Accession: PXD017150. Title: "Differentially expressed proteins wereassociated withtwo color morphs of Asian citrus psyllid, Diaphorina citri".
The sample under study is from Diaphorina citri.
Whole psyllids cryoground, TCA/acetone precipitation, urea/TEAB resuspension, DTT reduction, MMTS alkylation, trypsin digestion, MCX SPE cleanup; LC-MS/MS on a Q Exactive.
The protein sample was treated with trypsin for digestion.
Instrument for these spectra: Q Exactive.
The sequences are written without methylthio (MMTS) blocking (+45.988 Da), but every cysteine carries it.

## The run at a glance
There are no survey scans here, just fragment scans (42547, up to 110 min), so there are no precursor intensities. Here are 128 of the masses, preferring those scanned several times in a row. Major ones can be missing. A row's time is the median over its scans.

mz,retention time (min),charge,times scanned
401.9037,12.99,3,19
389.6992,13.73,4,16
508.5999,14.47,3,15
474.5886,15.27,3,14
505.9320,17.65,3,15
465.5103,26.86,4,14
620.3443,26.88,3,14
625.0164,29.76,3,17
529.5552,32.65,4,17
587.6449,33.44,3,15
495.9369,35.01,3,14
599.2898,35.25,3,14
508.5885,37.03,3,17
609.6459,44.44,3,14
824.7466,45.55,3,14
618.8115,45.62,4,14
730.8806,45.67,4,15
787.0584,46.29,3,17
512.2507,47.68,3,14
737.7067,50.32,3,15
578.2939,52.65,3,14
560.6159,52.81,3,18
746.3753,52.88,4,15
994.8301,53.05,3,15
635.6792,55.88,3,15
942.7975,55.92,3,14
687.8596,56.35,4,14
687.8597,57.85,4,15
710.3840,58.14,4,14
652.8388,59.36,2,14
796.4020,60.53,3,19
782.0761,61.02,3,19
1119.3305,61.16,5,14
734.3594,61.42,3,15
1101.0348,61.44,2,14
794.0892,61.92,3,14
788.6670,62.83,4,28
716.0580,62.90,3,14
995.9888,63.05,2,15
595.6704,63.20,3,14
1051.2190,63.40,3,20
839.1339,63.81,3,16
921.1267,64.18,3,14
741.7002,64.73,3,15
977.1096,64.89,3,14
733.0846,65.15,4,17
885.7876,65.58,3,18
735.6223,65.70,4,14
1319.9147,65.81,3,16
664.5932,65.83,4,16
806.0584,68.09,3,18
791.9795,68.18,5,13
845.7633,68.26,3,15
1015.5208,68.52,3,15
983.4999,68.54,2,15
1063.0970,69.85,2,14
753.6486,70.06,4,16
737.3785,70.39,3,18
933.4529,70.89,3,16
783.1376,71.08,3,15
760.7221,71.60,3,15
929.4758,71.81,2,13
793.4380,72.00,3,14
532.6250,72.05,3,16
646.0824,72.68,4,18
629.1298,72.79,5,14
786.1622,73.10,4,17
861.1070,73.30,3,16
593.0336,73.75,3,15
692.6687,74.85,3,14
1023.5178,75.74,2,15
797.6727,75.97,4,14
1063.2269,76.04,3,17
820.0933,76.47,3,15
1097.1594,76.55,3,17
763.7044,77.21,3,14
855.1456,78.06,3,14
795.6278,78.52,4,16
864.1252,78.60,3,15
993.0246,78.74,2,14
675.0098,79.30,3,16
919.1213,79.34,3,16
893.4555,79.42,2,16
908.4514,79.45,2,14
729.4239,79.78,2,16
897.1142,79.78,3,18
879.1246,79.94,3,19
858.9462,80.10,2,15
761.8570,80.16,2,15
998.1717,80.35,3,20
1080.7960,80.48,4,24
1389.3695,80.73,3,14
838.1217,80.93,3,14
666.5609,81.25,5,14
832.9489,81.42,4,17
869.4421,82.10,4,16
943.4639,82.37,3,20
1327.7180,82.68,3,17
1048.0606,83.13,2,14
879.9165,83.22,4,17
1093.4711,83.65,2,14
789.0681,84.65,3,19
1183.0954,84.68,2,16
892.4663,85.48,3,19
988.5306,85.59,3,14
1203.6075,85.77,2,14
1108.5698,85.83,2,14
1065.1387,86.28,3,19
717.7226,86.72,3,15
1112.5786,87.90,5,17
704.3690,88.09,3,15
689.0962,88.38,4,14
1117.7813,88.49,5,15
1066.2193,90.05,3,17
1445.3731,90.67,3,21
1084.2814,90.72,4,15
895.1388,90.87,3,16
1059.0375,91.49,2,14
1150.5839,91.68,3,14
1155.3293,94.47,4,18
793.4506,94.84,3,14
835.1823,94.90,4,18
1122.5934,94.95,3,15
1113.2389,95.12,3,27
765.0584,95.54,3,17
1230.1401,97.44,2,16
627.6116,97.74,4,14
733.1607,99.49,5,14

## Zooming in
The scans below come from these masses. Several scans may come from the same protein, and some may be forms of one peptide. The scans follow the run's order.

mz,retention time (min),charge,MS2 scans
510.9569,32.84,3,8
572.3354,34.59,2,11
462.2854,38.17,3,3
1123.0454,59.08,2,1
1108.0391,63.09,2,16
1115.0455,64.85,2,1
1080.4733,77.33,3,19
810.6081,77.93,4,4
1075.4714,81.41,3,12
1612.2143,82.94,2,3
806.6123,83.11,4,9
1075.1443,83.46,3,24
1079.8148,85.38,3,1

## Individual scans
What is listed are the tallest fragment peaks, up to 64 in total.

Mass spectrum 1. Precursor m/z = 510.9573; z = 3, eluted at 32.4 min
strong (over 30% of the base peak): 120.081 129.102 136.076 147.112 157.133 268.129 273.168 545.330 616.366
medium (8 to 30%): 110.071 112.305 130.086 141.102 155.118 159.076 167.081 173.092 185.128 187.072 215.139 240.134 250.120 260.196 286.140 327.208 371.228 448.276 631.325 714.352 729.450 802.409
Call: MQKEITALAPSTIK, probable, 90%
Explained peaks:
mz,ion
147.112,y1
260.196,y2
448.276,y4
545.330,y5
273.168,y5++
616.366,y6
729.450,y7
802.409,b7
129.102,y1-H2O
130.086,y1-NH3
250.120,b4-H2O++
714.352,b6-NH3
157.133,AL-CO internal
173.092,TA internal
185.128,AL internal
215.139,IT internal
268.129,PST-H2O internal
286.140,PST internal
371.228,KEI internal

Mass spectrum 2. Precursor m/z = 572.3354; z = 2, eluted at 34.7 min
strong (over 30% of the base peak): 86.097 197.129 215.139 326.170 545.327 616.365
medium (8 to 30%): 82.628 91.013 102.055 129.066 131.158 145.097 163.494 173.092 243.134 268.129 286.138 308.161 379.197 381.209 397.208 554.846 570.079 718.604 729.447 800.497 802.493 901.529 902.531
Against scan 1, the neutral mass is about 387.19 Da lighter. Recurring here: scan 1's y5, y6 and y7.
Call: EITALAPSTIK, confident, 99%
Explained peaks:
mz,ion
545.327,y5
616.365,y6
729.447,y7
800.497,y8
901.529,y9
243.134,b2
326.170,b3-H2O
397.208,b4-H2O
102.055,a1
215.139,a2
145.097,TA-CO internal
173.092,TA internal
268.129,PST-H2O internal
286.138,PST internal
86.097,immonium L/I
902.531,y9 M+1

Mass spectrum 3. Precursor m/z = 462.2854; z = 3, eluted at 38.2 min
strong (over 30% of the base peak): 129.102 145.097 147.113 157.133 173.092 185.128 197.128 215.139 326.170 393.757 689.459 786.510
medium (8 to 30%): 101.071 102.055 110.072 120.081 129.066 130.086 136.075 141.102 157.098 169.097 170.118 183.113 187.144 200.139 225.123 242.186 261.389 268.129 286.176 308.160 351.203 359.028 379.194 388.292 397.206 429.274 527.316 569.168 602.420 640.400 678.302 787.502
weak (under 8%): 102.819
Call: EITALAPSTIKIK, confident, 99%
Explained peaks:
mz,ion
147.113,y1
388.292,y3
602.420,y5
689.459,y6
786.510,y7
393.757,y7++
429.274,y8++
129.102,y1-H2O
130.086,y1-NH3
242.186,y2-H2O
225.123,b2-H2O
326.170,b3-H2O
397.206,b4-H2O
102.055,a1
215.139,a2
286.176,ITA internal
527.316,PSTIK internal
640.400,PSTIKI internal

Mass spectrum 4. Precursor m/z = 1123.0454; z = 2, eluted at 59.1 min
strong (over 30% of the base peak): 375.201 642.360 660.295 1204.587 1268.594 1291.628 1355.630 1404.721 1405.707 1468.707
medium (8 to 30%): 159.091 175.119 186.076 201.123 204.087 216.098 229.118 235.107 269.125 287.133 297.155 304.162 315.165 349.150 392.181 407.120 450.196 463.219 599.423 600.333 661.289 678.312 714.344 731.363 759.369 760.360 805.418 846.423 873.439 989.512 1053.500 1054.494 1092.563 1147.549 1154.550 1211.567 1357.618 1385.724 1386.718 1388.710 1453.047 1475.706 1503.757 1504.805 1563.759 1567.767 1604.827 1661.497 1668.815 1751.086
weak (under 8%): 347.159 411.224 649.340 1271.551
Call: unknown

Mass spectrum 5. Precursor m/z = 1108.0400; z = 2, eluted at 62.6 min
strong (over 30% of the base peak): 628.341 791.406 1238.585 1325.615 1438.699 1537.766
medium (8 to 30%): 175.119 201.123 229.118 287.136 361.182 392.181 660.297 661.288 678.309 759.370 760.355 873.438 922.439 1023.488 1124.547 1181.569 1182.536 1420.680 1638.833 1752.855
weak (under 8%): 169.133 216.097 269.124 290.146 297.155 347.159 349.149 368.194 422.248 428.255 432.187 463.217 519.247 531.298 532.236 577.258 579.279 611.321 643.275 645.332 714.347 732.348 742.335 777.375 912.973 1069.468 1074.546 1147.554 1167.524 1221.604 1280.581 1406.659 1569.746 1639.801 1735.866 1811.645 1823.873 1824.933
Call: DLYANTVLSGGTTMYPGIADR, confident, 99%
Explained peaks:
mz,ion
175.119,y1
290.146,y2
361.182,y3
628.341,y6
791.406,y7
922.439,y8
1023.488,y9
1124.547,y10
1181.569,y11
1238.585,y12
1325.615,y13
1438.699,y14
1537.766,y15
1638.833,y16
1752.855,y17
229.118,b2
392.181,b3
463.217,b4
577.258,b5
678.309,b6
777.375,b7
611.321,y6-NH3
1420.680,y14-H2O
660.297,b6-H2O
661.288,b6-NH3
759.370,b7-H2O
760.355,b7-NH3
873.438,b8-NH3
1406.659,b14-H2O
201.123,a2
216.097,NT internal
269.124,ANT-H2O internal
287.136,ANT internal
349.149,YAN internal

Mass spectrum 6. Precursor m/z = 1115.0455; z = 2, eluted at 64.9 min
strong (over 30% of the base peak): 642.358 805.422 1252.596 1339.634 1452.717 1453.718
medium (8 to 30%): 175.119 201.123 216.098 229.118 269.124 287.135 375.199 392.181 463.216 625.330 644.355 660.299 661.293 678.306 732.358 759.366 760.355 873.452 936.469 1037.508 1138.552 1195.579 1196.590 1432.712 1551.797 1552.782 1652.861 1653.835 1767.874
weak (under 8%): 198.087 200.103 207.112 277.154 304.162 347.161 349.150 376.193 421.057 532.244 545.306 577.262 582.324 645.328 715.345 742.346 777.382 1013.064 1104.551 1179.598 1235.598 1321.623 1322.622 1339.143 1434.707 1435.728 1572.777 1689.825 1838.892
Call: not identified

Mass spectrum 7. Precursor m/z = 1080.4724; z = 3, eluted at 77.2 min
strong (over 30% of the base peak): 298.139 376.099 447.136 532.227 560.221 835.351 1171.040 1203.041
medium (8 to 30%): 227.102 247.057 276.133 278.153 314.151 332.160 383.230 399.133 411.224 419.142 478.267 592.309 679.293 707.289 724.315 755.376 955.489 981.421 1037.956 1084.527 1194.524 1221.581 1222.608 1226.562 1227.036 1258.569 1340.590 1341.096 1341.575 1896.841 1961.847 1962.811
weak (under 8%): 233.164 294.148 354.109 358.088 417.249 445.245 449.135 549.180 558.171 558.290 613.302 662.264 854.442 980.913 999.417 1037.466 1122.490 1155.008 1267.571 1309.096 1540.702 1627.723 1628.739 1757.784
Call: CPEALFQPSFLGM[Oxidation]ESCGIHETVYNSIMK, confident, 99%
Explained peaks:
mz,ion
278.153,y2
478.267,y4
592.309,y5
755.376,y6
854.442,y7
955.489,y8
1084.527,y9
1221.581,y10
1540.702,y13
1627.723,y14
980.913,y17++
1037.466,y18++
1203.041,y21++
1340.590,y23++
247.057,b2
376.099,b3
447.136,b4
560.221,b5
707.289,b6
835.351,b7
1171.040,y21-CH4SO++
1194.524,y21-NH3++
1258.569,y22-NH3++
358.088,b3-H2O
419.142,a4
532.227,a5
679.293,a6
227.102,PE internal
276.133,FQ internal
298.139,PEA internal
314.151,PSF-H2O internal
332.160,PSF internal
411.224,PEAL internal
445.245,PSFL internal
558.290,PEALF internal
981.421,y17++ M+1
1341.096,y23++ M+1
1628.739,y14 M+1

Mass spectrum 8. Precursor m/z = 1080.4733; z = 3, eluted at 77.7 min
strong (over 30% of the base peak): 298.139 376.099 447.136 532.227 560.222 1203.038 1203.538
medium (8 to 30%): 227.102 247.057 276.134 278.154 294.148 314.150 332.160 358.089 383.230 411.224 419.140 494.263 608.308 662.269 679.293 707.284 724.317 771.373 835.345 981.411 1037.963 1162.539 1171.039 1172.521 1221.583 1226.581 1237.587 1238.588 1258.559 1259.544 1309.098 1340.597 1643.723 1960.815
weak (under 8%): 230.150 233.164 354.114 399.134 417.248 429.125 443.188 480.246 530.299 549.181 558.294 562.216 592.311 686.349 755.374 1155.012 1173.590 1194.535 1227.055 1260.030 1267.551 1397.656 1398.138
Same precursor as scan 7. A modification may sit on another residue here, which would move the fragments between the two sites. Shared peaks include that scan's b2, b3, b4, b5, b6, b7, y21++ and y23++.
Call: CPEALFQPSFLGMESCGIHETVYNSIM[Oxidation]K, probable, 90%
Explained peaks:
mz,ion
294.148,y2
494.263,y4
608.308,y5
771.373,y6
1237.587,y10
1643.723,y14
1960.815,y17
1203.038,y21++
1340.597,y23++
247.057,b2
376.099,b3
447.136,b4
560.222,b5
707.284,b6
835.345,b7
230.150,y2-CH4SO
1173.590,y10-CH4SO
1171.039,y21-CH4SO++
1194.535,y21-NH3++
1258.559,y22-NH3++
358.089,b3-H2O
429.125,b4-H2O
419.140,a4
532.227,a5
679.293,a6
227.102,PE internal
276.134,FQ internal
298.139,PEA internal
314.150,PSF-H2O internal
332.160,PSF internal
411.224,PEAL internal
558.294,PEALF internal
686.349,PEALFQ internal
1203.538,y21++ M+1
1238.588,y10 M+1

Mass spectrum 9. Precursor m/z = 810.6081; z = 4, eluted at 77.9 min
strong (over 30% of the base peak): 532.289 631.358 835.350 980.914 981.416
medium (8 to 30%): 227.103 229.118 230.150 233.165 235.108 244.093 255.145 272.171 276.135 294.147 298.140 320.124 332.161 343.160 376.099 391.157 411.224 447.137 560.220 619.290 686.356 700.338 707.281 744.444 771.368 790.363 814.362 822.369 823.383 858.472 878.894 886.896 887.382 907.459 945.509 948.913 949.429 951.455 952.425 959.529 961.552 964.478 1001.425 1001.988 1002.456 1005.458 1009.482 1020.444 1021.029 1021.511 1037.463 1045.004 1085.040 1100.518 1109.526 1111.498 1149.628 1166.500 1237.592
The same neutral mass as scan 8, at another charge and at about the same time. Shared peaks include that scan's b3, b4, b5, b6, b7, y2, y6 and y10.
Call: CPEALFQPSFLGMESCGIHETVYNSIM[Oxidation]K, confident, 99%
Explained peaks:
mz,ion
294.147,y2
771.368,y6
1100.518,y9
1237.592,y10
619.290,y10++
822.369,y14++
886.896,y15++
952.425,y16++
980.914,y17++
1037.463,y18++
376.099,b3
447.137,b4
560.220,b5
707.281,b6
835.350,b7
1166.500,b10
230.150,y2-CH4SO
276.135,y2-H2O
790.363,y14-CH4SO++
948.913,y17-CH4SO++
1005.458,y18-CH4SO++
1001.425,b9-H2O
298.140,PEA internal
332.161,PSF internal
411.224,PEAL internal
981.416,y17++ M+1

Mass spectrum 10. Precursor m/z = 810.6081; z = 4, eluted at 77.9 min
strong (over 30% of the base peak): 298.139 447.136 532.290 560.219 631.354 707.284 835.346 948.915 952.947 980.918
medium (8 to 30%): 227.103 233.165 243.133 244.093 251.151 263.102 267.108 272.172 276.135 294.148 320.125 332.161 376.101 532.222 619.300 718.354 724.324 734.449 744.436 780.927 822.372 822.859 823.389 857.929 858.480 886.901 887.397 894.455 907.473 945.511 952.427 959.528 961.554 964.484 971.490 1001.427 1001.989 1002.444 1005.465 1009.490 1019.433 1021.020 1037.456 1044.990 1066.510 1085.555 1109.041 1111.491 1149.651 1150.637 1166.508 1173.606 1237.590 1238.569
The same precursor as scan 9 and at about the same time. The peaks in common include that scan's b10, y2, y10, y10++, y14++, y15++, y17++ and y18++.
Call: CPEALFQPSFLGMESCGIHETVYNSIM[Oxidation]K, probable, 90%
Explained peaks:
mz,ion
294.148,y2
971.490,y8
1237.590,y10
619.300,y10++
822.372,y14++
886.901,y15++
980.918,y17++
1037.456,y18++
376.101,b3
447.136,b4
560.219,b5
707.284,b6
835.346,b7
1019.433,b9
1166.508,b10
276.135,y2-H2O
948.915,y17-CH4SO++
1005.465,y18-CH4SO++
1001.427,b9-H2O
298.139,PEA internal
332.161,PSF internal
887.397,y15++ M+1

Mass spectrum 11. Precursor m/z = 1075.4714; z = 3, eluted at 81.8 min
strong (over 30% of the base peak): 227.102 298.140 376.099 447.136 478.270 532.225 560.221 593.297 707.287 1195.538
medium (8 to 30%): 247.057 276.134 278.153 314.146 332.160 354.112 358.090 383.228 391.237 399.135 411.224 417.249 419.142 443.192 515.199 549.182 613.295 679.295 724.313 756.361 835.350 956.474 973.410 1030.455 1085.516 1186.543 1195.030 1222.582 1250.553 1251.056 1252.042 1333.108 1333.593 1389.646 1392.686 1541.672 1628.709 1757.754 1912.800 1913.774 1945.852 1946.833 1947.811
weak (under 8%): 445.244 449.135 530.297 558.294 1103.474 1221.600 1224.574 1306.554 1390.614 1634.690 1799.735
Against scan 7, this peptide measures about 15.00 Da lighter. Shared peaks include scan 7's b2, b3, b4, b5, b6, b7, y2 and y4. Shifted by that mass, divided by the ion's charge: that scan's y17++ to 973.410, y21++ to 1195.538, y23++ to 1333.108.
Call: CPEALFQPSFLGMESCGIHETVYN[Deamidated]SIMK, confident, 99%
Explained peaks:
mz,ion
278.153,y2
391.237,y3
478.270,y4
593.297,y5
756.361,y6
956.474,y8
1085.516,y9
1222.582,y10
1392.686,y12
1541.672,y13
1628.709,y14
1757.754,y15
973.410,y17++
1195.538,y21++
1333.108,y23++
1389.646,y24++
247.057,b2
376.099,b3
447.136,b4
560.221,b5
707.287,b6
835.350,b7
1250.553,y22-H2O++
1251.056,y22-NH3++
358.090,b3-H2O
419.142,a4
532.225,a5
679.295,a6
227.102,PE internal
276.134,FQ internal
298.140,PEA internal
332.160,PSF internal
411.224,PEAL internal
445.244,PSFL internal
558.294,PEALF internal

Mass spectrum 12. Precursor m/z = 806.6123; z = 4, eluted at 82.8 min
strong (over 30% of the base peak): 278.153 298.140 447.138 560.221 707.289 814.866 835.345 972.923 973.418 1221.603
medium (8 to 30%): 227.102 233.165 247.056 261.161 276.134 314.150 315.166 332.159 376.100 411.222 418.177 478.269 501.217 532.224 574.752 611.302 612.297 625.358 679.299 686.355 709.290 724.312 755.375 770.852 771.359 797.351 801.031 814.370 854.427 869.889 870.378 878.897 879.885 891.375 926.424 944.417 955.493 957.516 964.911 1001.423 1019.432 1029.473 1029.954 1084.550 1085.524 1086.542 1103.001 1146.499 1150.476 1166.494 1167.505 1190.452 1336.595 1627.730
Relative to scan 11, this peptide measures about 0.97 Da lighter. Shared peaks include scan 11's b2, b3, b4, b5, b6, b7, y2 and y4. Shifted by that mass: that scan's y6 to 755.375, y8 to 955.493, y9 to 1084.550, y10 to 1221.603, y14 to 1627.730.
Call: CPEALFQPSFLGMESCGIHETVYNSIMK, probable, 95%
Explained peaks:
mz,ion
278.153,y2
478.269,y4
755.375,y6
955.493,y8
1084.550,y9
1221.603,y10
611.302,y10++
770.852,y13++
1627.730,y14
814.370,y14++
878.897,y15++
944.417,y16++
972.923,y17++
1029.473,y18++
1103.001,y19++
1146.499,y20++
926.424,y24+++
247.056,b2
376.100,b3
447.138,b4
560.221,b5
707.289,b6
835.345,b7
1019.432,b9
1166.494,b10
1336.595,b12
869.889,y15-H2O++
870.378,y15-NH3++
1001.423,b9-H2O
532.224,a5
679.299,a6
227.102,PE internal
233.165,LF-CO internal
261.161,LF internal
276.134,FQ internal
298.140,PEA internal
314.150,PSF-H2O internal
315.166,NSI internal
332.159,PSF internal
411.222,PEAL internal
686.355,PEALFQ internal
771.359,y13++ M+1
814.866,y14++ M+1
973.418,y17++ M+1
1167.505,b10 M+1

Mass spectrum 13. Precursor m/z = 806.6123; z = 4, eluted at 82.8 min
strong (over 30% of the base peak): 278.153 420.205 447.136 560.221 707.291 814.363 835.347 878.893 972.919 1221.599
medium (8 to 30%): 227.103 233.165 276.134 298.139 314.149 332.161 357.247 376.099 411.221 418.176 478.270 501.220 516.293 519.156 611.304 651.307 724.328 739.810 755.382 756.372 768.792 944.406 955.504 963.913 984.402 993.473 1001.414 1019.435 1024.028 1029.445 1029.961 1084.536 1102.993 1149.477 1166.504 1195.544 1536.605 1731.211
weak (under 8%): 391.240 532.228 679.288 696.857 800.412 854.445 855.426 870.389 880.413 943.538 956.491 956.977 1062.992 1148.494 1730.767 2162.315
The same precursor as scan 12 and at about the same time. Shared peaks include scan 12's y9, y10, y10++, y14++, y15++, y16++, y17++ and y19++.
Call: CPEALFQPSFLGMESCGIHETVYNSIMK, confident, 98%
Explained peaks:
mz,ion
278.153,y2
391.240,y3
478.270,y4
755.382,y6
854.445,y7
955.504,y8
1084.536,y9
1221.599,y10
611.304,y10++
814.363,y14++
878.893,y15++
944.406,y16++
972.919,y17++
1102.993,y19++
376.099,b3
447.136,b4
560.221,b5
707.291,b6
835.347,b7
1019.435,b9
1166.504,b10
870.389,y15-NH3++
963.913,y17-H2O++
1001.414,b9-H2O
1148.494,b10-H2O
1149.477,b10-NH3
532.228,a5
227.103,PE internal
276.134,FQ internal
298.139,PEA internal
314.149,PSF-H2O internal
332.161,PSF internal
411.221,PEAL internal

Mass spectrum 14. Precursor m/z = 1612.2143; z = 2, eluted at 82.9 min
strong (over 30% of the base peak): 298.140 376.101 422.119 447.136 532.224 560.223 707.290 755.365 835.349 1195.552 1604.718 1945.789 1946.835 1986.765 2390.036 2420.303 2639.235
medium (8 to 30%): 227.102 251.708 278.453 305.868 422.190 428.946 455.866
The same neutral mass as scan 12, in a different charge state and at about the same time. Shared peaks include scan 12's b3, b4, b5, b6, b7 and y6.
Call: CPEALFQPSFLGMESCGIHETVYNSIMK, possible, 60%
Explained peaks:
mz,ion
755.365,y6
376.101,b3
447.136,b4
560.223,b5
707.290,b6
835.349,b7
532.224,a5
298.140,PEA internal

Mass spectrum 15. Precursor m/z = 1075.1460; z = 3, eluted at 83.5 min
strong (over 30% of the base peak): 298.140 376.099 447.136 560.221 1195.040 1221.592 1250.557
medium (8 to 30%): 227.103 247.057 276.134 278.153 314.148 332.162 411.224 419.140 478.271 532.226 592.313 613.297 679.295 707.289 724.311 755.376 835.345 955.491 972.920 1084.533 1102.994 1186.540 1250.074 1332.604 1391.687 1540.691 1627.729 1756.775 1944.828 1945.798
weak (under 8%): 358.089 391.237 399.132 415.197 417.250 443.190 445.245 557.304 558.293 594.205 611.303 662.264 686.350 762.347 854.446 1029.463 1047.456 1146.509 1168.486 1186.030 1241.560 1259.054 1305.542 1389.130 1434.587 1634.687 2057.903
Same neutral mass as scan 12, in a different charge state. The peaks in common include scan 12's y9, y10, y10++, y14, y17++, y18++, y19++ and y20++.
Call: CPEALFQPSFLGMESCGIHETVYNSIMK, confident, 99%
Explained peaks:
mz,ion
278.153,y2
391.237,y3
478.271,y4
592.313,y5
755.376,y6
854.446,y7
955.491,y8
1084.533,y9
1221.592,y10
611.303,y10++
1391.687,y12
1540.691,y13
1627.729,y14
1756.775,y15
1944.828,y17
972.920,y17++
2057.903,y18
1029.463,y18++
1102.994,y19++
1146.509,y20++
1195.040,y21++
1259.054,y22++
1332.604,y23++
1389.130,y24++
247.057,b2
376.099,b3
447.136,b4
560.221,b5
707.289,b6
835.345,b7
1186.030,y21-H2O++
1250.074,y22-H2O++
1250.557,y22-NH3++
358.089,b3-H2O
419.140,a4
532.226,a5
679.295,a6
227.103,PE internal
276.134,FQ internal
298.140,PEA internal
314.148,PSF-H2O internal
332.162,PSF internal
411.224,PEAL internal
445.245,PSFL internal
558.293,PEALF internal
686.350,PEALFQ internal
1186.540,y21-H2O++ M+1

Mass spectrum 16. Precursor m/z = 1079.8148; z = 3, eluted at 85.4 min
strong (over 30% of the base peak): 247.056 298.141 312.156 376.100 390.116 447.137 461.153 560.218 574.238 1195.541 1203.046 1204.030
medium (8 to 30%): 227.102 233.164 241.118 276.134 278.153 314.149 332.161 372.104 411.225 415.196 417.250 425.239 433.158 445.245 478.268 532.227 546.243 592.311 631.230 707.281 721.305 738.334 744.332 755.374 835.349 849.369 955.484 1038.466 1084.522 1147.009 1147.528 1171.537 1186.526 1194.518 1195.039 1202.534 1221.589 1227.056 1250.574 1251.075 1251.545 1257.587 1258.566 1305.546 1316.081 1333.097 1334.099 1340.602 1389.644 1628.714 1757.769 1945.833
Call: CPE[Methyl]ALFQPSFLGMESCGIHETVYNSIMK, possible, 40%
Explained peaks:
mz,ion
278.153,y2
478.268,y4
592.311,y5
755.374,y6
955.484,y8
1084.522,y9
1221.589,y10
1195.039,y21++
247.056,b2
390.116,b3
461.153,b4
574.238,b5
721.305,b6
849.369,b7
1186.526,y21-NH3++
372.104,b3-H2O
433.158,a4
546.243,a5
312.156,PE[Methyl]A internal
314.149,PSF-H2O internal
332.161,PSF internal
425.239,PE[Methyl]AL internal
445.245,PSFL internal

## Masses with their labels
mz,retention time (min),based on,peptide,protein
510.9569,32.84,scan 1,MQKEITALAPSTIK,"Actin, muscle isoform X1 (A0A1S3CVP9)"
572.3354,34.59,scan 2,EITALAPSTIK,"Actin, muscle isoform X1 (A0A1S3CVP9)"
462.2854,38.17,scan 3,EITALAPSTIKIK,"Actin, muscle isoform X1 (A0A1S3CVP9)"
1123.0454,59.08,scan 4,unknown,-
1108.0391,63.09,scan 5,DLYANTVLSGGTTMYPGIADR,"Actin, muscle isoform X1 (A0A1S3CVP9)"
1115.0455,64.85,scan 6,unknown,-
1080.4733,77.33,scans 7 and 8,CPEALFQPSFLGM[Oxidation]ESCGIHETVYNSIMK,"Actin, muscle isoform X1 (A0A1S3CVP9)"
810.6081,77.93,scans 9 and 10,CPEALFQPSFLGMESCGIHETVYNSIM[Oxidation]K,"Actin, muscle isoform X1 (A0A1S3CVP9)"
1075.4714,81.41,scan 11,CPEALFQPSFLGMESCGIHETVYN[Deamidated]SIMK,"Actin, muscle isoform X1 (A0A1S3CVP9)"
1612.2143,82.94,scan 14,CPEALFQPSFLGMESCGIHETVYNSIMK (uncertain),"Actin, muscle isoform X1 (A0A1S3CVP9), if the peptide is right"
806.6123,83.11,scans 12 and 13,CPEALFQPSFLGMESCGIHETVYNSIMK,"Actin, muscle isoform X1 (A0A1S3CVP9)"
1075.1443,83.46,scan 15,CPEALFQPSFLGMESCGIHETVYNSIMK,"Actin, muscle isoform X1 (A0A1S3CVP9)"
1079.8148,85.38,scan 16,CPE[Methyl]ALFQPSFLGMESCGIHETVYNSIMK (only a guess),"Actin, muscle isoform X1 (A0A1S3CVP9), if the peptide is right"

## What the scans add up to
- Scans 1, 2, 3, 5, 7, 8, 9, 10, 11, 12, 13 and 15: 5 peptides of Actin, muscle isoform X1 (LOC103506086, A0A1S3CVP9). These scans cover residues 258-285 and 293-329 of its 376 residues. Scans 14 and 16 may belong here too.